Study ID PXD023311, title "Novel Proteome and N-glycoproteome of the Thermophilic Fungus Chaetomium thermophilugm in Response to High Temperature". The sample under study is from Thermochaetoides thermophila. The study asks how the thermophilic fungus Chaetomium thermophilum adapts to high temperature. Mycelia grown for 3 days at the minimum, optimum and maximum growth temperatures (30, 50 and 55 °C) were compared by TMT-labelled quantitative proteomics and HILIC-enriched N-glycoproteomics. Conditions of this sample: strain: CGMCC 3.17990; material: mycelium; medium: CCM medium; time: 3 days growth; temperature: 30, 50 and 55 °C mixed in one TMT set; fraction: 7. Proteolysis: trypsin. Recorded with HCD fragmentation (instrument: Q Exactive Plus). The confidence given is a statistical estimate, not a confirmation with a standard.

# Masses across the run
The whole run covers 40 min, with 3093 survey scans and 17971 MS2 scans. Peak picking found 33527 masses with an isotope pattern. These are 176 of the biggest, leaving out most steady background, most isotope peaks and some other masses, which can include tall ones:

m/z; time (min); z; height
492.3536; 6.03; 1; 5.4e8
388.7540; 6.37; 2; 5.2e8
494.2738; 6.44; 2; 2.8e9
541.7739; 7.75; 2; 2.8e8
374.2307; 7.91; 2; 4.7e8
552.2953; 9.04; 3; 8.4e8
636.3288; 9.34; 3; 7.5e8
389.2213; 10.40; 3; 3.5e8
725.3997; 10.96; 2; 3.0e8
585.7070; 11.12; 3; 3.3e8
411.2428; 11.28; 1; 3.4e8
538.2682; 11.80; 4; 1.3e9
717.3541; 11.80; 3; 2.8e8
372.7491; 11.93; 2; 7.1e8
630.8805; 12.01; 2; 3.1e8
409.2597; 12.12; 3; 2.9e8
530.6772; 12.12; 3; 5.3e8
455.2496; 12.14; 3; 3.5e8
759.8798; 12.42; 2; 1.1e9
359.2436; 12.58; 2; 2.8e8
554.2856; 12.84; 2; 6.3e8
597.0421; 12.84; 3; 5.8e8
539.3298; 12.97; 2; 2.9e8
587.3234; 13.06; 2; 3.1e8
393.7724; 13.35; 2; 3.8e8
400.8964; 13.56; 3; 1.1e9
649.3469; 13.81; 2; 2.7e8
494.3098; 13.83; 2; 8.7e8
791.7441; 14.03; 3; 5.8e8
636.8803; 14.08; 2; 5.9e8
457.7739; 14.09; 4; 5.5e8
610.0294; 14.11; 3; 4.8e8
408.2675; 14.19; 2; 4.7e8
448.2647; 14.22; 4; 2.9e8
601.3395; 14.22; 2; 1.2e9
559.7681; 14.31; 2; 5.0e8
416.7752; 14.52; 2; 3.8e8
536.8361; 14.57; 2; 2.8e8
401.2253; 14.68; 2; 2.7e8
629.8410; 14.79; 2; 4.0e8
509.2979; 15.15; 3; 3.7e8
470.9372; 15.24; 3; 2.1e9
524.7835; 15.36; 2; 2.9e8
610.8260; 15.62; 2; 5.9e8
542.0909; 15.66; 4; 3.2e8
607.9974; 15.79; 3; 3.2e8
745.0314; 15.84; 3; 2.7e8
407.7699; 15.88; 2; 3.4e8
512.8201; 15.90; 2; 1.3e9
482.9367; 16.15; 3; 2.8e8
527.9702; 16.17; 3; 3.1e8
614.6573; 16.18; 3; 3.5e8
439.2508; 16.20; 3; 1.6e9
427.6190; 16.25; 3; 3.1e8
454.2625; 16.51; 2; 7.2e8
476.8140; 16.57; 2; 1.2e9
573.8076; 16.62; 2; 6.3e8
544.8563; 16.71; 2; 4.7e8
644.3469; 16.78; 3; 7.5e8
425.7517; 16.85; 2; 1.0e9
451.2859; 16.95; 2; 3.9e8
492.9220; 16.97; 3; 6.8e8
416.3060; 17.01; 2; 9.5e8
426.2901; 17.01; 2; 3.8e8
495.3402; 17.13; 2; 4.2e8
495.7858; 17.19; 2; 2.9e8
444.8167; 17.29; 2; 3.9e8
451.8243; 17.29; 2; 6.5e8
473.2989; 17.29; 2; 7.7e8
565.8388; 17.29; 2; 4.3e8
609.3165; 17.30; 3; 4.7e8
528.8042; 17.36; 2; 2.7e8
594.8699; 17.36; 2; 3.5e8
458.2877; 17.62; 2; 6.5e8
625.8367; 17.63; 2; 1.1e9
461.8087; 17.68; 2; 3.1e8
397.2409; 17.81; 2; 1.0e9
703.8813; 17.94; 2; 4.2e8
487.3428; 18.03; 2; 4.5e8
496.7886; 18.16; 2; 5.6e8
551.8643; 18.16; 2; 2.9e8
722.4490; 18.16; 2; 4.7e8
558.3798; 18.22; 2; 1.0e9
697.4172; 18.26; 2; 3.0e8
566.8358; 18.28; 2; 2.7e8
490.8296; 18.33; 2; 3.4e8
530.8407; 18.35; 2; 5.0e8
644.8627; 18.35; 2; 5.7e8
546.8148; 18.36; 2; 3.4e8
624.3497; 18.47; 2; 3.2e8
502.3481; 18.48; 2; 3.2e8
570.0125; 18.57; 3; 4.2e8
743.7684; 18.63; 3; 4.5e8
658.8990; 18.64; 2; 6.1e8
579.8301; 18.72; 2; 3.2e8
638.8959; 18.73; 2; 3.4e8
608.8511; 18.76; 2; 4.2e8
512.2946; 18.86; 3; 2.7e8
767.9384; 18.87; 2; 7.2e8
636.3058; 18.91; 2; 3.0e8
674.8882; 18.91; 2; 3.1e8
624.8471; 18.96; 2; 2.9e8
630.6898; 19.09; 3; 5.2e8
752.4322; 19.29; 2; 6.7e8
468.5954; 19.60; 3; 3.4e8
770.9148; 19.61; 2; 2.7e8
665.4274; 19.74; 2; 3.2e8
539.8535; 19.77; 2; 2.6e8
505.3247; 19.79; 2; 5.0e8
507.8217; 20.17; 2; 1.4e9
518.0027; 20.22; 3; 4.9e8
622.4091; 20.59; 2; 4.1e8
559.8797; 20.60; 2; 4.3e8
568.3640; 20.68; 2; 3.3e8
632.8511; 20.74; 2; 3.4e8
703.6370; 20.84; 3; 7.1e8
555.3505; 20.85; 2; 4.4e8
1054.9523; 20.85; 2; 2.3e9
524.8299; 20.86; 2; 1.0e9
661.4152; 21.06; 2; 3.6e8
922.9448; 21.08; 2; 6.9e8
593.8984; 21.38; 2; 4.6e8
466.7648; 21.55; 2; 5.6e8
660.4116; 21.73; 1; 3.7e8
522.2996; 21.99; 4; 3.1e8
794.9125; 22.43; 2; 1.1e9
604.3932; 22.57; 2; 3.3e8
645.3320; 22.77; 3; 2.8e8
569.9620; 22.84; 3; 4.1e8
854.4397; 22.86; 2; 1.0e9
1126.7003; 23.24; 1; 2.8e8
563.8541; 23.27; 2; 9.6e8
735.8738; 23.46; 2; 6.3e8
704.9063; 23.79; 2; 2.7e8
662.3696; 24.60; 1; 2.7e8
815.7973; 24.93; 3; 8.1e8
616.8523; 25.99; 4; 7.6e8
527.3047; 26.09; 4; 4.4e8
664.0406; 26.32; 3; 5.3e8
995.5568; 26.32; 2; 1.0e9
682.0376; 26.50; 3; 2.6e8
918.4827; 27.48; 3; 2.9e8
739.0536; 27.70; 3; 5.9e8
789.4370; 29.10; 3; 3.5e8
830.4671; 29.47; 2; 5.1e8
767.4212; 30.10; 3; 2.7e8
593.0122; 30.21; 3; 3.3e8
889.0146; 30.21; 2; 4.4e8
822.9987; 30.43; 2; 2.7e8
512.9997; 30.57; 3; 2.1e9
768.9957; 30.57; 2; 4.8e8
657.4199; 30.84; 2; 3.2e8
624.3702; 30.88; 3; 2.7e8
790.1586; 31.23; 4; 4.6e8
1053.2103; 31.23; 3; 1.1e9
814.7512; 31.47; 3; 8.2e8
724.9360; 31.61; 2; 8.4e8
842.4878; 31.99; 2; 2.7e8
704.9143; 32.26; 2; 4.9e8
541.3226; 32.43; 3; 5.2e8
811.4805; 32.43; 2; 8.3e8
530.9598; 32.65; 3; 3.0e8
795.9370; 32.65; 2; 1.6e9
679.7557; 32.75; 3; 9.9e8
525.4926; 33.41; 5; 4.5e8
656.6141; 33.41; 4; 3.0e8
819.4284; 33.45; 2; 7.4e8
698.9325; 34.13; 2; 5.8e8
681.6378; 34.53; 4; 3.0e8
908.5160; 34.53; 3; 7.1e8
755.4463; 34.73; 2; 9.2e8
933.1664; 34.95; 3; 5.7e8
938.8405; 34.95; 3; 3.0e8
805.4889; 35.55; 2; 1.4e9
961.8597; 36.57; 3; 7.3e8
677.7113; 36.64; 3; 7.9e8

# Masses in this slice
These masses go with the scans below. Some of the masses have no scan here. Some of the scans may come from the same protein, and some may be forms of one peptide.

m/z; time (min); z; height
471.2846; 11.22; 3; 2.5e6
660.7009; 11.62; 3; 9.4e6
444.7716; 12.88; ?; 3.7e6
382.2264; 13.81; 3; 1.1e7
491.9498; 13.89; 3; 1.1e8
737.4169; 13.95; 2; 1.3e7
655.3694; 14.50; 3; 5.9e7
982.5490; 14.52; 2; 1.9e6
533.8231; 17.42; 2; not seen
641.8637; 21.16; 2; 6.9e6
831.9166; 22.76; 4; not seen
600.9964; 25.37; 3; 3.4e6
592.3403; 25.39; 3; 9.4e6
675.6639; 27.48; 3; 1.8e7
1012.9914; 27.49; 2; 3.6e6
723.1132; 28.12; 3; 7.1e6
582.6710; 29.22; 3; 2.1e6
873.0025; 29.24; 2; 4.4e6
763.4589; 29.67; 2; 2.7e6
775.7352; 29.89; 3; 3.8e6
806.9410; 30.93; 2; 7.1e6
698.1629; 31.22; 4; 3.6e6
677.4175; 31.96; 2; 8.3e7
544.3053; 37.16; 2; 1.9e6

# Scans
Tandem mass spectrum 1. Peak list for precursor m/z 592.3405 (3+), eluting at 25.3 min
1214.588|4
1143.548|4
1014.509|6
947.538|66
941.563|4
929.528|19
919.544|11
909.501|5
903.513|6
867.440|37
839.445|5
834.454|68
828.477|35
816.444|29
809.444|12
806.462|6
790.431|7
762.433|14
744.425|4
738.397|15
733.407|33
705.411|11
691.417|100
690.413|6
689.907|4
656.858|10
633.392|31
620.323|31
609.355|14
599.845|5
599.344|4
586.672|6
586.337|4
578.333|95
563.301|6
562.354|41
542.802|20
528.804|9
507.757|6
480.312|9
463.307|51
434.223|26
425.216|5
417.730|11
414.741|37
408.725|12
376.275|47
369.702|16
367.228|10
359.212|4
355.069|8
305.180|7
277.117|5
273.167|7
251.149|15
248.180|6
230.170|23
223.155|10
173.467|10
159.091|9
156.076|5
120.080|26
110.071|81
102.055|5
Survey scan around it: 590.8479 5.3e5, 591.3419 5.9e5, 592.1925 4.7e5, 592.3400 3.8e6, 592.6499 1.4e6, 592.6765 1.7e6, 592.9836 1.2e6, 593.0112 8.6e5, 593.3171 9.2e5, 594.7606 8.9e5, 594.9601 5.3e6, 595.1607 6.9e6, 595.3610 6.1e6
Ion assignments:
| m/z | ion |
|---|---|
| 691.417 | y4 |
| 578.333 | y3 |
| 110.071 | immonium H |
| 834.454 | b6 |
| 947.538 | b7 |
| 463.307 | y2 |
| 376.275 | y1 |
| 414.741 | y5(2+) |
| 828.477 | y5 |
| 733.407 | b5 |
| 620.323 | b4 |
| 816.444 | b6-18 |
| 120.080 | immonium F |
| 230.170 | intact tag |
| 542.802 | b8(2+) |
| 929.528 | b7-18 |
| 251.149 | int LH |
| 705.411 | a5 |
| 919.544 | a7 |
| 656.858 | b10(2+) |
| 223.155 | y2-18(2+) |
| 563.301 | b3 |
| 586.672 | precursor-18(3+) 13C |
| 806.462 | a6 |
| 102.055 | immonium E |
| 599.845 | b9(2+) 13C |
| 599.344 | b9(2+) |
| 586.337 | precursor-18(3+) |
| 359.212 | b1 |
| 941.563 | y6 |
Peptide: [+229.1629]-EGFGITLHLDSK[+229.1629], near certain

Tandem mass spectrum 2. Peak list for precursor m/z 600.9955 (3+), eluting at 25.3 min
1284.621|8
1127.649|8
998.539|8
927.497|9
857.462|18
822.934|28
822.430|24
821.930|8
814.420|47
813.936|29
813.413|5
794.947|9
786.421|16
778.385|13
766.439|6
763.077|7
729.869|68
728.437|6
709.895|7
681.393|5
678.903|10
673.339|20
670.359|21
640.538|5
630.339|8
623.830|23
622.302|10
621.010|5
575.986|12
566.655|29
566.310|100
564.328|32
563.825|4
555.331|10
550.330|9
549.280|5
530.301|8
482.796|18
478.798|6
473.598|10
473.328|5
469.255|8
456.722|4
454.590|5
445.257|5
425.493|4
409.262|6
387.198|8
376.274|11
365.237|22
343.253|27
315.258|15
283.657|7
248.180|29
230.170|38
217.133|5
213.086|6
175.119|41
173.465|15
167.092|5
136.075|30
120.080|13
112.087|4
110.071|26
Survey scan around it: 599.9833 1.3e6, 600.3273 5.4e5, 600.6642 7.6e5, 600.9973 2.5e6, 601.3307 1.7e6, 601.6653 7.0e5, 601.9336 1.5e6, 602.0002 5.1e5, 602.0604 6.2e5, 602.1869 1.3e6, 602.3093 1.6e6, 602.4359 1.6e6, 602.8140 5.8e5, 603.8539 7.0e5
Ion assignments:
| m/z | ion |
|---|---|
| 566.310 | y10(2+) |
| 729.869 | y13(2+) |
| 814.420 | b6 |
| 175.119 | y1 |
| 230.170 | intact tag |
| 813.936 | b13(2+) |
| 343.253 | b1 |
| 623.830 | y11(2+) |
| 670.359 | b4 |
| 673.339 | y5-17 |
| 857.462 | y7-17 |
| 786.421 | y6-17 |
| 315.258 | a1 |
| 120.080 | immonium F |
| 555.331 | b3 |
| 927.497 | b7 |
| 387.198 | y3 |
| 998.539 | b8 |
| 213.086 | int PN[+0.9840] |
| 112.087 | immonium R-17 |
Peptide: [+229.1629]-LPN[+0.9840]DSGIAIFRPDR, near certain

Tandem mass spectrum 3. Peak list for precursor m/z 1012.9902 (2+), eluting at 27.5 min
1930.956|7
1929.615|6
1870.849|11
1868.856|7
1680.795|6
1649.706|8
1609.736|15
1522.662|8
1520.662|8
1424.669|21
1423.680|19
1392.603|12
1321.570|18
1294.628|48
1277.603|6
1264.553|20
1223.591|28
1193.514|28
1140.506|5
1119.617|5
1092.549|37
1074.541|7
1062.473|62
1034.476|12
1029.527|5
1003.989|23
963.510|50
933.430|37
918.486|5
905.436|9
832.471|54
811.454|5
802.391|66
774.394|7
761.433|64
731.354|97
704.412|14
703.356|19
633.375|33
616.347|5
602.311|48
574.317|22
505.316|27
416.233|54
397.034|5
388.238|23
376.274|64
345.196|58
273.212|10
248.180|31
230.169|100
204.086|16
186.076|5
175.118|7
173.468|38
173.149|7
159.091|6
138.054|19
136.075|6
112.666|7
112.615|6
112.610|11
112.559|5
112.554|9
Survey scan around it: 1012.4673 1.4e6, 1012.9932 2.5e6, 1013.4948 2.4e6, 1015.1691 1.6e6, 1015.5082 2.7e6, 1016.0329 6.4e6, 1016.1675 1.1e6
Ion assignments:
| m/z | ion |
|---|---|
| 230.169 | intact tag |
| 731.354 | b4 |
| 802.391 | b5 |
| 761.433 | y5 |
| 376.274 | y1 |
| 1062.473 | b7 |
| 345.196 | b1 |
| 416.233 | b2 |
| 832.471 | y6 |
| 963.510 | y7 |
| 1294.628 | y10 |
| 602.311 | b3 |
| 933.430 | b6 |
| 1092.549 | y8 |
| 633.375 | y3 |
| 1193.514 | b8 |
| 1223.591 | y9 |
| 505.316 | y2 |
| 1003.989 | precursor-18(2+) |
| 388.238 | a2 |
| 574.317 | a3 |
| 1264.553 | b9 |
| 703.356 | a4 |
| 1423.680 | y11 |
| 1321.570 | b10 |
| 1609.736 | y12 |
| 704.412 | y4 |
| 1034.476 | a7 |
| 1392.603 | b11 |
| 905.436 | a6 |
| 1520.662 | b12 |
| 1649.706 | b13 |
| 1074.541 | y8-18 |
| 774.394 | a5 |
| 159.091 | immonium W |
| 1680.795 | y13 |
| 1277.603 | y10-17 |
| 616.347 | y3-17 |
Peptide: [+229.1629]-DAWEAMEMAGAQEK[+229.1629], near certain

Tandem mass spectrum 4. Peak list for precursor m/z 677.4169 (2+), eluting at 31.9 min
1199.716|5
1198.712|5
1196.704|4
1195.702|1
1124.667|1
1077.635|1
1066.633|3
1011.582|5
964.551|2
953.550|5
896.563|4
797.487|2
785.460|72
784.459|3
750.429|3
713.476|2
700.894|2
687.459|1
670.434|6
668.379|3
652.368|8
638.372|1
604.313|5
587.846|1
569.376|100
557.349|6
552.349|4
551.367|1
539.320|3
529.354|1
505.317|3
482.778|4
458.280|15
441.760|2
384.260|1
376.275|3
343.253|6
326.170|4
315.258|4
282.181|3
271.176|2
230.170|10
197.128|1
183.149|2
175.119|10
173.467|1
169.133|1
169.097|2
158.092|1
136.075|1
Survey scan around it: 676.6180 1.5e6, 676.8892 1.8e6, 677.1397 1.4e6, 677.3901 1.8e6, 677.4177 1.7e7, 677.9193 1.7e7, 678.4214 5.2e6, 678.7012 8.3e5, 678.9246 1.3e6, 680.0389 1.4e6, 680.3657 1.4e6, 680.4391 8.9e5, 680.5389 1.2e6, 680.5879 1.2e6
Ion assignments:
| m/z | ion |
|---|---|
| 569.376 | y5 |
| 785.460 | b5 |
| 458.280 | b2 |
| 230.170 | intact tag |
| 175.119 | y1 |
| 557.349 | b3 |
| 343.253 | b1 |
| 670.434 | b4 |
| 953.550 | b7 |
| 1011.582 | y9 |
| 896.563 | y8 |
| 315.258 | a1 |
| 326.170 | int LDP |
| 552.349 | y5-17 |
| 1066.633 | b8 |
| 282.181 | int PAL |
| 271.176 | y2-17 |
| 169.097 | int PA |
| 797.487 | y7 |
| 384.260 | y3-17 |
| 529.354 | a3 |
| 158.092 | y1-17 |
Peptide: [+229.1629]-IDVLDPALLR, near certain

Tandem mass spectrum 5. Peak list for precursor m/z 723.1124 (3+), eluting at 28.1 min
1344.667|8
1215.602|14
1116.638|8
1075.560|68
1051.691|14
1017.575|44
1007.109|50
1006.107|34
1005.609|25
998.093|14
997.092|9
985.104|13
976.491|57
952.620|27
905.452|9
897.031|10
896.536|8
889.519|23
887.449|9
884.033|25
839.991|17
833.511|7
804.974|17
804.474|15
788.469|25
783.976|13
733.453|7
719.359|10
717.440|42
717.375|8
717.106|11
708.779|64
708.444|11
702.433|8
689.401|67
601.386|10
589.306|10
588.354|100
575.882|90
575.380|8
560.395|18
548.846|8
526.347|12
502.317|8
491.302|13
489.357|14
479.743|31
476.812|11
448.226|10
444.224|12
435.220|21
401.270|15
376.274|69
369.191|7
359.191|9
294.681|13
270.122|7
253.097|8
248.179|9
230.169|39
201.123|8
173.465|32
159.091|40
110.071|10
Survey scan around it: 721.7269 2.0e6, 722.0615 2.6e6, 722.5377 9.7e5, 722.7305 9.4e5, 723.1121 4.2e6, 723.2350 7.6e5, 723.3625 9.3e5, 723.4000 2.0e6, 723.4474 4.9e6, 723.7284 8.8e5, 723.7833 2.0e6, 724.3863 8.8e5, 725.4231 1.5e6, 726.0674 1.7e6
Ion assignments: nothing assigned
Peptide: no confident match

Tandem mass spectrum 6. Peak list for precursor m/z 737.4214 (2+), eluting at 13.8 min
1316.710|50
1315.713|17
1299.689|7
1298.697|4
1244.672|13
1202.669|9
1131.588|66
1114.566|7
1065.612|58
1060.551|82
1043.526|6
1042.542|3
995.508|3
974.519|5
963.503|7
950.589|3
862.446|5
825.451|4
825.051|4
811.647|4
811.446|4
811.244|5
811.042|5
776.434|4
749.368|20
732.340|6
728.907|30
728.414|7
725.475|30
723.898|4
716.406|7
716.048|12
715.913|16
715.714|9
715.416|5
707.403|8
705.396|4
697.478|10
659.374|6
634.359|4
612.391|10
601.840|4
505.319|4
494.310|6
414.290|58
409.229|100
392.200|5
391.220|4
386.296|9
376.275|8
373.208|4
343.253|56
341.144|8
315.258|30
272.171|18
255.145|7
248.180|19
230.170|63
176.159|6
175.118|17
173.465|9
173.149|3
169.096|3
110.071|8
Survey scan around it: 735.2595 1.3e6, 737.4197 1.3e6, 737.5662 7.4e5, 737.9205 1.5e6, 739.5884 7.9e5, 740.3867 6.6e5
Ion assignments:
| m/z | ion |
|---|---|
| 409.229 | y3 |
| 1060.551 | y9 |
| 1131.588 | y10 |
| 230.170 | intact tag |
| 414.290 | b2 |
| 1065.612 | b8 |
| 343.253 | b1 |
| 315.258 | a1 |
| 728.907 | precursor-17(2+) |
| 725.475 | b5 |
| 749.368 | y6 |
| 272.171 | y2 |
| 175.118 | y1 |
| 612.391 | b4 |
| 697.478 | a5 |
| 386.296 | a2 |
| 1202.669 | b9 |
| 110.071 | immonium H |
| 341.144 | int PQD |
| 963.503 | y8 |
| 255.145 | y2-17 |
| 1114.566 | y10-17 |
| 728.414 | precursor-18(2+) |
| 1043.526 | y9-17 |
| 732.340 | y6-17 |
| 392.200 | y3-17 |
| 862.446 | y7 |
| 391.220 | y3-18 |
| 601.840 | b9(2+) |
| 169.096 | int AP |
| 950.589 | b7 |
| 1042.542 | y9-18 |
Peptide: [+229.1629]-IAPTLPQDHPR, near certain

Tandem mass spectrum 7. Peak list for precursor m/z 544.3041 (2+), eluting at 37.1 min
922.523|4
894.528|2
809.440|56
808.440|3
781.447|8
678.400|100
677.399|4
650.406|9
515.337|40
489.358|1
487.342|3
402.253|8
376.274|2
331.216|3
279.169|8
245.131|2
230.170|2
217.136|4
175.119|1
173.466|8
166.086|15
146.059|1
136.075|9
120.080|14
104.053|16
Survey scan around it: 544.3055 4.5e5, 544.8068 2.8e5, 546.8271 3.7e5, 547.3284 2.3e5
Ion assignments: nothing assigned
Peptide: no confident match

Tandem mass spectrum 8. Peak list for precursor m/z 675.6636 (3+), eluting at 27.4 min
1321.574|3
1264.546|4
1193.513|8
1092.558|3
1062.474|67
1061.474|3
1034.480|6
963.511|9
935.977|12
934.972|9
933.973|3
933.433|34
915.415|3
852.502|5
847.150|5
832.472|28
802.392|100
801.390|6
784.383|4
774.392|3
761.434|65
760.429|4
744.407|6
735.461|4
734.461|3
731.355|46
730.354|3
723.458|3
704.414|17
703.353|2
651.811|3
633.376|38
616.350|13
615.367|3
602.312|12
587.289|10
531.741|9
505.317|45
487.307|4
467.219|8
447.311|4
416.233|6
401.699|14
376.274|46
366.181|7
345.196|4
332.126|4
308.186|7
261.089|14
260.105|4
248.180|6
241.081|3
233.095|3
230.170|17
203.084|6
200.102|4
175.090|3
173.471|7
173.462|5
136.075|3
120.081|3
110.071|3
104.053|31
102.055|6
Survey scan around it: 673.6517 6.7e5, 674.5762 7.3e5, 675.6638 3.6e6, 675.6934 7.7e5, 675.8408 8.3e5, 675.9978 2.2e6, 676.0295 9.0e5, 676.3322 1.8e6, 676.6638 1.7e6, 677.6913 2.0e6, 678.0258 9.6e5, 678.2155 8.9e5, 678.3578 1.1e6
Same neutral mass as scan 3, in a different charge state and at about the same time. The peaks in common include that scan's y1, y2, y3, y4, y5, y6, y7 and y8.
Ion assignments:
| m/z | ion |
|---|---|
| 802.392 | b5 |
| 1062.474 | b7 |
| 761.434 | y5 |
| 376.274 | y1 |
| 731.355 | b4 |
| 505.317 | y2 |
| 633.376 | y3 |
| 933.433 | b6 |
| 104.053 | immonium M |
| 832.472 | y6 |
| 704.414 | y4 |
| 230.170 | intact tag |
| 261.089 | int ME |
| 616.350 | y3-17 |
| 602.312 | b3 |
| 963.511 | y7 |
| 1193.513 | b8 |
| 308.186 | y3-18(2+) |
| 1034.480 | a7 |
| 203.084 | int AM |
| 102.055 | immonium E |
| 416.233 | b2 |
| 744.407 | y5-17 |
| 332.126 | int EAM |
| 487.307 | y2-18 |
| 260.105 | int MAG |
| 1264.546 | b9 |
| 200.102 | int AQ |
| 784.383 | b5-18 |
| 345.196 | b1 |
| 1092.558 | y8 |
| 615.367 | y3-18 |
| 233.095 | int ME-28 |
| 774.392 | a5 |
| 1321.574 | b10 |
| 175.090 | int AM-28 |
| 915.415 | b6-18 |
Peptide: [+229.1629]-DAWEAMEMAGAQEK[+229.1629], near certain

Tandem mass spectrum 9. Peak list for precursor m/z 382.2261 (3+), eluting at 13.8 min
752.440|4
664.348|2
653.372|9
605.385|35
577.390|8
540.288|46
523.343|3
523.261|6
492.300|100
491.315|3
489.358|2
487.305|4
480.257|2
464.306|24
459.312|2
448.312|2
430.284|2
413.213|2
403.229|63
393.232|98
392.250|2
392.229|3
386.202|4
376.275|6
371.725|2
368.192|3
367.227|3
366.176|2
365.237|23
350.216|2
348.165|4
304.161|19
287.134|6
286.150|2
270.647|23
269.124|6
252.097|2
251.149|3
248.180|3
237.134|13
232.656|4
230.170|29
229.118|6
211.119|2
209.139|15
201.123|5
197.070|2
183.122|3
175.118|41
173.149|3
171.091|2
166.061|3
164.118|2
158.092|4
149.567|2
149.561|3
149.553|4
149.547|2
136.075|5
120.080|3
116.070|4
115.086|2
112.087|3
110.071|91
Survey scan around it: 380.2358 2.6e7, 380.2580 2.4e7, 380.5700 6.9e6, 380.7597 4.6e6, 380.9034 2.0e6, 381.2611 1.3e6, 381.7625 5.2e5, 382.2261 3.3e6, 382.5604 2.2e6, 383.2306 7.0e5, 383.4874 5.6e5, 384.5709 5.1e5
Ion assignments:
| m/z | ion |
|---|---|
| 492.300 | b2 |
| 393.232 | b1 |
| 110.071 | immonium H |
| 403.229 | y3 |
| 540.288 | y4 |
| 175.118 | y1 |
| 605.385 | b3 |
| 230.170 | intact tag |
| 464.306 | a2 |
| 270.647 | y4(2+) |
| 365.237 | a1 |
| 304.161 | y2 |
| 209.139 | int HV-28 |
| 237.134 | int HV |
| 653.372 | y5 |
| 577.390 | a3 |
| 287.134 | y2-17 |
| 229.118 | int VE |
| 523.261 | y4-17 |
| 136.075 | immonium Y |
| 201.123 | int VE-28 |
| 158.092 | y1-17 |
| 752.440 | y6 |
| 348.165 | int HVE-18 |
| 386.202 | y3-17 |
| 112.087 | immonium R-17 |
| 251.149 | int IH |
| 371.725 | b4(2+) |
| 286.150 | y2-18 |
| 350.216 | int VIH |
| 366.176 | int HVE |
Peptide: [+229.1629]-YVIHVER, near certain

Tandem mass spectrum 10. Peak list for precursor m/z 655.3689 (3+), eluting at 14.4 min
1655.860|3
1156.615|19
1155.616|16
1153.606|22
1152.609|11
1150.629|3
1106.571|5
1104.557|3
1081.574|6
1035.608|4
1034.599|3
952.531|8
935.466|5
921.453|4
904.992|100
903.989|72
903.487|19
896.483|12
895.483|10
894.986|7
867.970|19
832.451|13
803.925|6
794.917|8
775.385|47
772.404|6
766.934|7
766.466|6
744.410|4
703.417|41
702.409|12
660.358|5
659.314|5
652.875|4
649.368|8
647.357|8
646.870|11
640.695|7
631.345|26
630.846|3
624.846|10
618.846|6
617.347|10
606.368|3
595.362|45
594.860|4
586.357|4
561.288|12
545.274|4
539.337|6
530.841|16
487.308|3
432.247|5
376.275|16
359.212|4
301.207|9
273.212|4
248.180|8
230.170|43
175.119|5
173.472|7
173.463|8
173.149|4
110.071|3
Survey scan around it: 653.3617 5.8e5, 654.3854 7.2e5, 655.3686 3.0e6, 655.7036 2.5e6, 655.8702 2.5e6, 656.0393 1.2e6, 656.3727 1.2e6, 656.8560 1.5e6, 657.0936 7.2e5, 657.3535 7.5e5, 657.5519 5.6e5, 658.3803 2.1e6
Ion assignments:
| m/z | ion |
|---|---|
| 775.385 | b5 |
| 595.362 | y6(2+) |
| 230.170 | intact tag |
| 703.417 | y4 |
| 631.345 | b7(2+) |
| 530.841 | y5(2+) |
| 376.275 | y1 |
| 832.451 | y10(2+) |
| 561.288 | b3 |
| 702.409 | y8(2+) |
| 301.207 | b1 |
| 794.917 | b10(2+) |
| 649.368 | precursor-18(3+) |
| 766.934 | y9(2+) |
| 660.358 | b4 |
| 432.247 | b2 |
| 273.212 | a1 |
| 652.875 | y7(2+) |
| 586.357 | y6-18(2+) |
| 487.308 | y2-18 |
| 606.368 | y3 |
Peptide: [+229.1629]-AMEVDEK[+229.1629]PTEK[+229.1629], near certain

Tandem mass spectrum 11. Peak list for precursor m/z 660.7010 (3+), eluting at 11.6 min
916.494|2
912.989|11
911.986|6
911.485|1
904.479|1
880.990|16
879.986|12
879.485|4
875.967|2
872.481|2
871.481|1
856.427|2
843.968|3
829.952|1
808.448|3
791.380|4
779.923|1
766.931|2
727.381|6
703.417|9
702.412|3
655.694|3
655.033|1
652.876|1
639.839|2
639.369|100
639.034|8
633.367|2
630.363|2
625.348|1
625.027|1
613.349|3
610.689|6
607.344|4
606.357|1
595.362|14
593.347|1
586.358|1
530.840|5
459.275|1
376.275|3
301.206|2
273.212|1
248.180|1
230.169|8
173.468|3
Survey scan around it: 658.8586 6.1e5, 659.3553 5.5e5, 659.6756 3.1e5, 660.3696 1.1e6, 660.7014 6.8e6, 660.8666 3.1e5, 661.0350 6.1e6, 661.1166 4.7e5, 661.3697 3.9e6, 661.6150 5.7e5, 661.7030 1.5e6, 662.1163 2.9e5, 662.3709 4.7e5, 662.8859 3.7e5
Relative to scan 10, the neutral mass is about 16.00 Da heavier. Shared peaks include scan 10's b1, y1, y4, y5(2+), y6(2+), y7(2+), y8(2+) and y9(2+). Moved by the same mass: that scan's b5 to 791.380.
Ion assignments:
| m/z | ion |
|---|---|
| 639.369 | precursor-64(3+) |
| 595.362 | y6(2+) |
| 703.417 | y4 |
| 230.169 | intact tag |
| 727.381 | b5-64 |
| 530.840 | y5(2+) |
| 791.380 | b5 |
| 702.412 | y8(2+) |
| 376.275 | y1 |
| 766.931 | y9(2+) |
| 301.206 | b1 |
| 856.427 | b6-64 |
| 273.212 | a1 |
| 586.358 | y6-18(2+) |
| 652.876 | y7(2+) |
Peptide: [+229.1629]-AM[+15.9949]EVDEK[+229.1629]PTEK[+229.1629], near certain

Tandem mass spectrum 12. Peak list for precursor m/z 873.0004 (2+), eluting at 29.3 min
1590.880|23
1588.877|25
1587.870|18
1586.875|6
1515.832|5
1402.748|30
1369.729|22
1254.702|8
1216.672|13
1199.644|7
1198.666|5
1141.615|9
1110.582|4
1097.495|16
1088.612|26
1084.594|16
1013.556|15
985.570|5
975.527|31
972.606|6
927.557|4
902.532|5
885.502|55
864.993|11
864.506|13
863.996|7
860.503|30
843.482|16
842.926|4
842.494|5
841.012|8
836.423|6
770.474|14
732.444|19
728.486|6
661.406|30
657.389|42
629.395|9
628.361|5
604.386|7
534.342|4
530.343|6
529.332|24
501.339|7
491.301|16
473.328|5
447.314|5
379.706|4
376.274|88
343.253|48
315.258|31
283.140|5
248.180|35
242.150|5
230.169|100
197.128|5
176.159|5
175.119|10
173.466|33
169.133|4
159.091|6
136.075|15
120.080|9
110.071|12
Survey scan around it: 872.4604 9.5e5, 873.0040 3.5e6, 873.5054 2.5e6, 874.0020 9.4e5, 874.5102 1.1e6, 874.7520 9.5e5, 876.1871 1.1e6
Ion assignments:
| m/z | ion |
|---|---|
| 230.169 | intact tag |
| 376.274 | y1 |
| 885.502 | b5 |
| 343.253 | b1 |
| 657.389 | b3 |
| 315.258 | a1 |
| 975.527 | y7 |
| 1402.748 | y10 |
| 860.503 | y6 |
| 661.406 | y4 |
| 1088.612 | y8 |
| 529.332 | b2 |
| 1369.729 | b10 |
| 732.444 | y5 |
| 1084.594 | b7 |
| 843.482 | y6-17 |
| 491.301 | y2 |
| 1013.556 | b6 |
| 770.474 | b4 |
| 1216.672 | y9 |
| 629.395 | a3 |
| 1141.615 | b8 |
| 1254.702 | b9 |
| 863.996 | precursor-18(2+) |
| 1199.644 | y9-17 |
| 604.386 | y3 |
| 501.339 | a2 |
| 159.091 | immonium W |
| 1198.666 | y9-18 |
| 242.150 | int QL |
| 842.494 | y6-18 |
| 985.570 | a6 |
Peptide: [+229.1629]-IWQLDQAGLDK[+229.1629], near certain

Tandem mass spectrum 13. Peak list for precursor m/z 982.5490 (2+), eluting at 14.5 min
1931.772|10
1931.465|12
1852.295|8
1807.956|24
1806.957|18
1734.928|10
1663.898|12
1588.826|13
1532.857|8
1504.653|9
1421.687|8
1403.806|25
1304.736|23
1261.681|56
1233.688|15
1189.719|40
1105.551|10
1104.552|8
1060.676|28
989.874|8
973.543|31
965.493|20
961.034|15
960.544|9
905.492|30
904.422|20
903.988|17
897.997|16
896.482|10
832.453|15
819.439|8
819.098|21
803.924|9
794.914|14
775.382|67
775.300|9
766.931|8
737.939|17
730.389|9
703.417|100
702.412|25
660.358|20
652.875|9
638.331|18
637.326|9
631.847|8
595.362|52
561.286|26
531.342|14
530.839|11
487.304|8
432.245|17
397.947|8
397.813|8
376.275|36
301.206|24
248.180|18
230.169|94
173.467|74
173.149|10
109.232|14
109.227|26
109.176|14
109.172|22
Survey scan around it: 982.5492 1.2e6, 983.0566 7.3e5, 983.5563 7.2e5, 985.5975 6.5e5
Same neutral mass as scan 10, at another charge and at about the same time. Shared peaks include that scan's y1, y4, y5(2+), y6(2+), y7(2+), y8(2+), y9(2+) and y10(2+).
Ion assignments:
| m/z | ion |
|---|---|
| 703.417 | y4 |
| 230.169 | intact tag |
| 775.382 | b5 |
| 1261.681 | b7 |
| 595.362 | y6(2+) |
| 1189.719 | y6 |
| 376.275 | y1 |
| 973.543 | precursor-18(2+) |
| 1060.676 | y5 |
| 561.286 | b3 |
| 702.412 | y8(2+) |
| 1403.806 | y8 |
| 301.206 | b1 |
| 1304.736 | y7 |
| 660.358 | b4 |
| 904.422 | b6 |
| 432.245 | b2 |
| 832.453 | y10(2+) |
| 1233.688 | a7 |
| 794.914 | b10(2+) |
| 531.342 | y5(2+) 13C |
| 1588.826 | b10 |
| 1663.898 | y10 |
| 530.839 | y5(2+) |
| 730.389 | b9(2+) |
| 652.875 | y7(2+) |
| 766.931 | y9(2+) |
| 487.304 | y2-18 |
| 1532.857 | y9 |
Peptide: [+229.1629]-AMEVDEK[+229.1629]PTEK[+229.1629], near certain

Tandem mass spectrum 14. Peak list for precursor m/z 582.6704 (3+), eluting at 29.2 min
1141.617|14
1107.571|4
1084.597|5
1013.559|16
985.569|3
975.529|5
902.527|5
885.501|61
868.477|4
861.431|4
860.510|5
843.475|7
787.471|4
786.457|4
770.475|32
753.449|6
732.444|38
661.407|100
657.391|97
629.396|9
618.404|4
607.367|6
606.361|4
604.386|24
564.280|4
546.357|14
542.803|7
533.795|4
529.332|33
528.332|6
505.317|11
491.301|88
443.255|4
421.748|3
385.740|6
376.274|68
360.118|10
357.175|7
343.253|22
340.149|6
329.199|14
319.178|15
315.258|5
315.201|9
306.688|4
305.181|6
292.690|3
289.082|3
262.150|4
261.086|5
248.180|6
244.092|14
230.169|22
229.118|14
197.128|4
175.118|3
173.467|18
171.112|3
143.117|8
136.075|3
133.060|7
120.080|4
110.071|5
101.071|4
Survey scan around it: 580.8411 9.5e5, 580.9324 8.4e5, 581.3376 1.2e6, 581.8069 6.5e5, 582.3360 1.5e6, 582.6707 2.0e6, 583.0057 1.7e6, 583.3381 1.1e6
Ion assignments:
| m/z | ion |
|---|---|
| 661.407 | y4 |
| 657.391 | b3 |
| 491.301 | y2 |
| 376.274 | y1 |
| 885.501 | b5 |
| 732.444 | y5 |
| 529.332 | b2 |
| 770.475 | b4 |
| 604.386 | y3 |
| 343.253 | b1 |
| 230.169 | intact tag |
| 1013.559 | b6 |
| 1141.617 | b8 |
| 244.092 | int DQ |
| 229.118 | int LD |
| 629.396 | a3 |
| 143.117 | int GL-28 |
| 843.475 | y6-17 |
| 357.175 | int QLD |
| 753.449 | b4-17 |
| 975.529 | y7 |
| 315.258 | a1 |
| 1084.597 | b7 |
| 860.510 | y6 |
| 101.071 | immonium Q |
| 868.477 | b5-17 |
| 171.112 | int GL |
| 985.569 | a6 |
| 421.748 | y6-18(2+) |
Peptide: [+229.1629]-IWQLDQAGLDK[+229.1629] via the M+1 peak, near certain

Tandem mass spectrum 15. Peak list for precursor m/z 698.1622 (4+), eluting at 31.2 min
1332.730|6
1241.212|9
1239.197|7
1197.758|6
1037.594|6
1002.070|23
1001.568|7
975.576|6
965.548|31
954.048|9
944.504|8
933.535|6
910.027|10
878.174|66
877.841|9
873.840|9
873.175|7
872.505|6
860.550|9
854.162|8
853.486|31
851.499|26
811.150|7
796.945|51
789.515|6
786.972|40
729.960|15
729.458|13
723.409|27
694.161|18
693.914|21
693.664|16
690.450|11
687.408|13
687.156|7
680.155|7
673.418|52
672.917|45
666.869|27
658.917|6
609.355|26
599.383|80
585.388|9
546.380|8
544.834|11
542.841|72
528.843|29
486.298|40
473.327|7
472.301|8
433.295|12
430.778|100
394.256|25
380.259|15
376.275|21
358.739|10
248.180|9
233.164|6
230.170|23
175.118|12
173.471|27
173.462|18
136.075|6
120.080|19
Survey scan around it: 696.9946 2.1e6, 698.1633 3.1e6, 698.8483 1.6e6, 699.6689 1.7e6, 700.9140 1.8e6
Ion assignments:
| m/z | ion |
|---|---|
| 430.778 | y6(2+) |
| 599.383 | b7(2+) |
| 542.841 | b6(2+) |
| 673.418 | y4-17 |
| 796.945 | y12(2+) |
| 672.917 | b8(2+) |
| 486.298 | b5(2+) |
| 786.972 | b10(2+) |
| 965.548 | b13(2+) |
| 853.486 | y13(2+) |
| 666.869 | y10(2+) |
| 723.409 | y11(2+) |
| 609.355 | y9(2+) |
| 851.499 | b11(2+) |
| 394.256 | b3(2+) |
| 230.170 | intact tag |
| 1002.070 | y16(2+) |
| 693.914 | precursor-17(4+) |
| 120.080 | immonium F |
| 694.161 | precursor-17(4+) 13C |
| 693.664 | precursor-18(4+) |
| 729.960 | b9(2+) 13C |
| 729.458 | b9(2+) |
| 175.118 | y1 |
| 690.450 | y4 |
| 544.834 | y8(2+) |
| 358.739 | b2(2+) |
| 910.027 | y14(2+) |
| 860.550 | y6 |
| 811.150 | y18(3+) |
| 1332.730 | y10 |
| 1197.758 | b7 |
| 872.505 | b18(3+) |
| 789.515 | y5 |
| 975.576 | y7 |
| 1037.594 | y17(2+) |
Peptide: [+229.1629]-EK[+229.1629]APSIIFIDELDAVGTK[+229.1629]R, near certain

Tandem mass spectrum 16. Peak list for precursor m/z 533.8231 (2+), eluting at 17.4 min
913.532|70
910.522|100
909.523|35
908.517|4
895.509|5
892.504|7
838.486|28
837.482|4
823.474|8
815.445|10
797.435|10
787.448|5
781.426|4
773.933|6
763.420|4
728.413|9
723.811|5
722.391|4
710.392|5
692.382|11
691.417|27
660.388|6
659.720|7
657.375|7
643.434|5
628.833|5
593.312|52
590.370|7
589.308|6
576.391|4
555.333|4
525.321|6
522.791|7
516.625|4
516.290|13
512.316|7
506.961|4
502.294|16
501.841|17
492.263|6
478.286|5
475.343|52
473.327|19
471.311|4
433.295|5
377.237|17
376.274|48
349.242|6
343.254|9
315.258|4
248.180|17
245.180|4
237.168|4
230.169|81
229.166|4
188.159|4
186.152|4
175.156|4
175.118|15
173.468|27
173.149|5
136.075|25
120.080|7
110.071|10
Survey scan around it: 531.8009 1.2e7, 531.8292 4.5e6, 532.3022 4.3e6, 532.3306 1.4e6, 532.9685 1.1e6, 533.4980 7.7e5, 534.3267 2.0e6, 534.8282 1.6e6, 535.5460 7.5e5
Ion assignments: nothing assigned
Peptide: none found

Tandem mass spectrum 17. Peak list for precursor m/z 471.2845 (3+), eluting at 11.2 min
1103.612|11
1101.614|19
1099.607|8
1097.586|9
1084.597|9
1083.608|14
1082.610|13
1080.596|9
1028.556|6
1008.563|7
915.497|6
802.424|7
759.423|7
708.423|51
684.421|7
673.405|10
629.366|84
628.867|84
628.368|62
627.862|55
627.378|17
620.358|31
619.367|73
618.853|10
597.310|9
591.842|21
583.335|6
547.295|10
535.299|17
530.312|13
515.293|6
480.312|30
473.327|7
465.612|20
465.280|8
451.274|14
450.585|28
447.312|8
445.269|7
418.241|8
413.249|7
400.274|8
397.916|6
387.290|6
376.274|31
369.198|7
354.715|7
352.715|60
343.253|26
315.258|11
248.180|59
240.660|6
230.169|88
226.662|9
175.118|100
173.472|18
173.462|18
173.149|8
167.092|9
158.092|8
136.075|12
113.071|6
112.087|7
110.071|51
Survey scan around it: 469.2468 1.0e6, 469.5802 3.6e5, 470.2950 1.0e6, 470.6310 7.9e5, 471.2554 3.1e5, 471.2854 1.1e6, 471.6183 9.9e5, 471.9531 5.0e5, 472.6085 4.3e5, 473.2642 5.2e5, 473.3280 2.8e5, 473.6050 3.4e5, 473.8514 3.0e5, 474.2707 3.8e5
Ion assignments:
| m/z | ion |
|---|---|
| 175.118 | y1 |
| 230.169 | intact tag |
| 619.367 | b6(2+) |
| 352.715 | y3(2+) |
| 708.423 | b4 |
| 110.071 | immonium H |
| 480.312 | b2 |
| 343.253 | b1 |
| 465.612 | precursor-17(3+) |
| 535.299 | y6(2+) |
| 315.258 | a1 |
| 158.092 | y1-17 |
| 465.280 | precursor-18(3+) |
| 112.087 | immonium R-17 |
| 802.424 | y4-17 |
| 354.715 | b4(2+) |
| 240.660 | b2(2+) |
Peptide: [+229.1629]-LHLDK[+229.1629]D[+57.0215]R, likely

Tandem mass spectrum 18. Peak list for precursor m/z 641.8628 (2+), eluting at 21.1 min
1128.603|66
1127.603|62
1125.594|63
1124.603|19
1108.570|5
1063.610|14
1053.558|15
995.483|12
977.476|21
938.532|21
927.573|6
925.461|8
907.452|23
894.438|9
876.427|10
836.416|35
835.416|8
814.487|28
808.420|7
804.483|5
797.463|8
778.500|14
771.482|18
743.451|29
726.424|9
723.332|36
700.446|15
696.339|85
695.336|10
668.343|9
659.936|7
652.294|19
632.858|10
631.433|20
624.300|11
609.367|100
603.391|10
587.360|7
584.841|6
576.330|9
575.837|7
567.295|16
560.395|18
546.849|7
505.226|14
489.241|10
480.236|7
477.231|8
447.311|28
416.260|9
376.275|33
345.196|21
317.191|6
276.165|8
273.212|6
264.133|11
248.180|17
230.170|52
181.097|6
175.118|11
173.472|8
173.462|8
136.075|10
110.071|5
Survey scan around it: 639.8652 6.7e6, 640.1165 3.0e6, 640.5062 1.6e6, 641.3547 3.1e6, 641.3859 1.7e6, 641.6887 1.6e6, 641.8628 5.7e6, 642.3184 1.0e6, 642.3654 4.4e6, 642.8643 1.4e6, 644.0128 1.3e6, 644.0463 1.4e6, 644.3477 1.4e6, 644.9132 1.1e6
Ion assignments:
| m/z | ion |
|---|---|
| 230.170 | intact tag |
| 723.332 | b4 |
| 836.416 | b5 |
| 376.275 | y1 |
| 447.311 | y2 |
| 907.452 | b6 |
| 345.196 | b1 |
| 938.532 | y6 |
| 631.433 | y4 |
| 652.294 | b3 |
| 560.395 | y3 |
| 505.226 | b2 |
| 778.500 | y5 |
| 624.300 | a3 |
| 695.336 | a4 |
| 632.858 | precursor-18(2+) |
| 477.231 | a2 |
| 808.420 | a5 |
Peptide: [+229.1629]-DC[+57.0215]FALAK[+229.1629], near certain

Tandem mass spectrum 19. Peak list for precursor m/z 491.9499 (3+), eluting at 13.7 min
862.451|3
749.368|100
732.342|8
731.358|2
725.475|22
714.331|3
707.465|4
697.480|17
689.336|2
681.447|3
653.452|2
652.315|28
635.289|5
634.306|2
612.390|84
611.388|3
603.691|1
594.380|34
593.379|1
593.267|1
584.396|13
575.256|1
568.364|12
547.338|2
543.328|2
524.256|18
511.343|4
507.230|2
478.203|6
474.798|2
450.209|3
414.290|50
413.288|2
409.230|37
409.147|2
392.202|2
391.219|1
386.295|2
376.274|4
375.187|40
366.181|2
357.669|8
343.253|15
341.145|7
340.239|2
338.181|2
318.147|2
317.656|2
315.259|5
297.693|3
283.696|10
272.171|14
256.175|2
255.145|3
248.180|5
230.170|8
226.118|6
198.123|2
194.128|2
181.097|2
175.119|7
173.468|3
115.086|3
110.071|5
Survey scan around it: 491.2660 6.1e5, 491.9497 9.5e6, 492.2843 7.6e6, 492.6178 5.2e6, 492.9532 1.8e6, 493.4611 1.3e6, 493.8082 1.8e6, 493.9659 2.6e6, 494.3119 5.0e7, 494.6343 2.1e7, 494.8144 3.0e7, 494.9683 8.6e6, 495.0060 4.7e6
Same neutral mass as scan 6, in a different charge state and at about the same time. Recurring here: that scan's b2, b4, b5, y1, y2, y3, y6 and y7.
Ion assignments:
| m/z | ion |
|---|---|
| 749.368 | y6 |
| 612.390 | b4 |
| 414.290 | b2 |
| 375.187 | y6(2+) |
| 409.230 | y3 |
| 594.380 | b4-18 |
| 652.315 | y5 |
| 725.475 | b5 |
| 524.256 | y4 |
| 697.480 | a5 |
| 343.253 | b1 |
| 272.171 | y2 |
| 584.396 | a4 |
| 732.342 | y6-17 |
| 230.170 | intact tag |
| 341.145 | int PQD |
| 175.119 | y1 |
| 478.203 | int PQDH |
| 226.118 | int PQ |
| 635.289 | y5-17 |
| 110.071 | immonium H |
| 315.259 | a1 |
| 707.465 | b5-18 |
| 511.343 | b3 |
| 862.451 | y7 |
| 255.145 | y2-17 |
| 198.123 | int PQ-28 |
| 731.358 | y6-18 |
| 318.147 | y5-17(2+) |
| 392.202 | y3-17 |
| 634.306 | y5-18 |
| 366.181 | y6-18(2+) |
| 386.295 | a2 |
| 317.656 | y5-18(2+) |
| 507.230 | y4-17 |
| 575.256 | int PQDHP |
| 391.219 | y3-18 |
Peptide: [+229.1629]-IAPTLPQDHPR, near certain

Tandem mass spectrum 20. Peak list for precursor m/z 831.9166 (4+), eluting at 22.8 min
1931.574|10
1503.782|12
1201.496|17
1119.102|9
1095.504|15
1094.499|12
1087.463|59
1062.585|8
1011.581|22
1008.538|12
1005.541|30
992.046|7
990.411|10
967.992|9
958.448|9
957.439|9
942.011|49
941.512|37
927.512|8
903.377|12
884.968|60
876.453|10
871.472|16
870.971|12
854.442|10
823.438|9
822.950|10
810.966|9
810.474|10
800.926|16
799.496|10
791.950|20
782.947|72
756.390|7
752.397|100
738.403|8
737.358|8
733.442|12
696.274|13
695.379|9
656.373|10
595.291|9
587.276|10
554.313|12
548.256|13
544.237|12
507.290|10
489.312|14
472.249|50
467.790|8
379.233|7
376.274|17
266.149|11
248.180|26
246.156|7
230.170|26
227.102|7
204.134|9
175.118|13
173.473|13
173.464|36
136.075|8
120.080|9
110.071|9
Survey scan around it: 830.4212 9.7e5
Ion assignments: nothing assigned
Peptide: unknown

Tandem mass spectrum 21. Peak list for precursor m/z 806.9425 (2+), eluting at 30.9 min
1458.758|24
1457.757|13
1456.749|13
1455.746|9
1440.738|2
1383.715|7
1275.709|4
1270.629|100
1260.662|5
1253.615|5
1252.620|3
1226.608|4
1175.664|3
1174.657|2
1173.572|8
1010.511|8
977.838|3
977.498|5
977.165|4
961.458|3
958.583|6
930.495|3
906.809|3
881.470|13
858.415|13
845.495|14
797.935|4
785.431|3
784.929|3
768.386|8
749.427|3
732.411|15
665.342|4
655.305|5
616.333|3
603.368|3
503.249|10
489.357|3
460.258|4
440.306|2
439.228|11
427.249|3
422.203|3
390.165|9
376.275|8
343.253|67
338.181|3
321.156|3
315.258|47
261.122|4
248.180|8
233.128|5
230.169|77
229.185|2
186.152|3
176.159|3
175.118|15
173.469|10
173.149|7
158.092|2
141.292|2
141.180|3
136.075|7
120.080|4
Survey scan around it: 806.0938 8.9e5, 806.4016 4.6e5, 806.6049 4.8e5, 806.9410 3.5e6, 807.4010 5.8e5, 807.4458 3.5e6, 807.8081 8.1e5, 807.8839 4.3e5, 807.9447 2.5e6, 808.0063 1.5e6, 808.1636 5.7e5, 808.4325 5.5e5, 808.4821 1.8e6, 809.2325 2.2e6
Ion assignments:
| m/z | ion |
|---|---|
| 1270.629 | y10 |
| 230.169 | intact tag |
| 343.253 | b1 |
| 315.258 | a1 |
| 732.411 | b4 |
| 175.118 | y1 |
| 845.495 | b5 |
| 881.470 | y7 |
| 439.228 | y3 |
| 503.249 | int PYEI |
| 390.165 | int PYE |
| 1010.511 | y8 |
| 1173.572 | y9 |
| 768.386 | y6 |
| 136.075 | immonium Y |
| 958.583 | b6 |
| 655.305 | y5 |
| 233.128 | int PY-28 |
| 261.122 | int PY |
| 1275.709 | b9 |
| 797.935 | precursor-18(2+) |
| 1252.620 | y10-18 |
| 1175.664 | b8 13C |
| 422.203 | y3-17 |
| 603.368 | b3 |
| 616.333 | int PYEII |
| 321.156 | y2-17 |
| 338.181 | y2 |
| 440.306 | b2 |
| 158.092 | y1-17 |
| 1174.657 | b8 |
Peptide: [+229.1629]-LPYEIISETYR, near certain

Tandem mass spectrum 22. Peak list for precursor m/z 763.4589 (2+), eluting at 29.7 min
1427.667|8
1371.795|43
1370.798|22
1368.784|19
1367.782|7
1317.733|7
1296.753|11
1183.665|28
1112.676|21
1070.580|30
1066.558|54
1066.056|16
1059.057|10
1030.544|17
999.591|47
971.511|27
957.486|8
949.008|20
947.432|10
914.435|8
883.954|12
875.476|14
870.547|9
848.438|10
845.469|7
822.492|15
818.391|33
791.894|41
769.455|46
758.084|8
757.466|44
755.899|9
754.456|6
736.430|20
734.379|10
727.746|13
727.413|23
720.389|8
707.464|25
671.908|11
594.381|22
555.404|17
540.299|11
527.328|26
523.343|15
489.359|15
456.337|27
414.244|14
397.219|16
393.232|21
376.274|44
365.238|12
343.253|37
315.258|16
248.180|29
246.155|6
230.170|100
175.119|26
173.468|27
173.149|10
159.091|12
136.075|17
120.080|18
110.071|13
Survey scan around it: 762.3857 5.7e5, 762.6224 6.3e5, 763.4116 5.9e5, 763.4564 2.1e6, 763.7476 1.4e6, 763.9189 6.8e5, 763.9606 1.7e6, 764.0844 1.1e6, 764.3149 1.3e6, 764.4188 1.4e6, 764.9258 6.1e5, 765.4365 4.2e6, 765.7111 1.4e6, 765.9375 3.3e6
Ion assignments:
| m/z | ion |
|---|---|
| 230.170 | intact tag |
| 999.591 | b7 |
| 769.455 | y7 |
| 757.466 | b5 |
| 343.253 | b1 |
| 1070.580 | y10 |
| 1183.665 | y11 |
| 971.511 | y9 |
| 456.337 | b2 |
| 175.119 | y1 |
| 527.328 | y5 |
| 1112.676 | b8 |
| 555.404 | b3 |
| 397.219 | y4-17 |
| 315.258 | a1 |
| 414.244 | y4 |
| 870.547 | b6 |
| 246.155 | y2 |
| 754.456 | precursor-18(2+) |
Peptide: [+229.1629]-LLVSDIEIPAAR, near certain

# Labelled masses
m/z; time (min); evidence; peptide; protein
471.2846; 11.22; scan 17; [+229.1629]-LHLDK[+229.1629]D[+57.0215]R (uncertain); 60S ribosomal protein L26-like protein (G0RYN9), if the peptide is right
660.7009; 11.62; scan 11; [+229.1629]-AM[+15.9949]EVDEK[+229.1629]PTEK[+229.1629]; 26S proteasome regulatory subunit 6A (G0S6F9)
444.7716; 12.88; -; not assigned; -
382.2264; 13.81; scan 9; [+229.1629]-YVIHVER; 60S ribosomal protein L26-like protein (G0RYN9)
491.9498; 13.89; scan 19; [+229.1629]-IAPTLPQDHPR; Branched-chain amino acid aminotransferase-like protein (G0SC31)
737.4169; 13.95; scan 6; [+229.1629]-IAPTLPQDHPR; Branched-chain amino acid aminotransferase-like protein (G0SC31)
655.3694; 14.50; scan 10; [+229.1629]-AMEVDEK[+229.1629]PTEK[+229.1629]; 26S proteasome regulatory subunit 6A (G0S6F9)
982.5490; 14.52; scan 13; [+229.1629]-AMEVDEK[+229.1629]PTEK[+229.1629]; 26S proteasome regulatory subunit 6A (G0S6F9)
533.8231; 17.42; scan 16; not assigned; -
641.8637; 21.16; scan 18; [+229.1629]-DC[+57.0215]FALAK[+229.1629]; 26S proteasome regulatory subunit 6A (G0S6F9)
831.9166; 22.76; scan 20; not assigned; -
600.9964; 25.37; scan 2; [+229.1629]-LPN[+0.9840]DSGIAIFRPDR; Branched-chain amino acid aminotransferase-like protein (G0SC31)
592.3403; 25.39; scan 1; [+229.1629]-EGFGITLHLDSK[+229.1629]; Branched-chain amino acid aminotransferase-like protein (G0SC31)
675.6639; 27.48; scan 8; [+229.1629]-DAWEAMEMAGAQEK[+229.1629]; ATP-dependent RNA helicase (G0S5I5)
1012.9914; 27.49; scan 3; [+229.1629]-DAWEAMEMAGAQEK[+229.1629]; ATP-dependent RNA helicase (G0S5I5)
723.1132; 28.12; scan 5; not assigned; -
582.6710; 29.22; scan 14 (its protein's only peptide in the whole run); [+229.1629]-IWQLDQAGLDK[+229.1629] via the M+1 peak; Putative transcriptional repressor protein (G0RY49) (rests on one peptide)
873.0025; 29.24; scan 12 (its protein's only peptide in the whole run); [+229.1629]-IWQLDQAGLDK[+229.1629]; Putative transcriptional repressor protein (G0RY49) (rests on one peptide)
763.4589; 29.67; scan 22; [+229.1629]-LLVSDIEIPAAR; ATP-dependent RNA helicase (G0S5I5)
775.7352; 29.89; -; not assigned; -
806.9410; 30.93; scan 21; [+229.1629]-LPYEIISETYR; ATP-dependent RNA helicase (G0S5I5)
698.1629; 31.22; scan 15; [+229.1629]-EK[+229.1629]APSIIFIDELDAVGTK[+229.1629]R; 26S proteasome regulatory subunit 6A (G0S6F9)
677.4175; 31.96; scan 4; [+229.1629]-IDVLDPALLR; 26S proteasome regulatory subunit 6A (G0S6F9)
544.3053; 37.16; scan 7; not assigned; -

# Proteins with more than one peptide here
- Scans 1, 2, 6 and 19: 3 peptides of Branched-chain amino acid aminotransferase-like protein (CTHT_0055720, G0SC31, Chaetomium thermophilum). These scans cover residues 74-87, 210-221 and 309-319 of its 384 residues.
- Scans 3, 8, 21 and 22: 3 peptides of ATP-dependent RNA helicase (CTHT_0033080, G0S5I5, Chaetomium thermophilum). These scans cover residues 459-470, 513-523 and 609-622 of its 632 residues.
- Scans 4, 10, 11, 13, 15 and 18: 4 peptides of 26S proteasome regulatory subunit 6A (CTHT_0034780, G0S6F9, Chaetomium thermophilum). These scans cover residues 191-201, 287-312 and 352-361 of its 456 residues.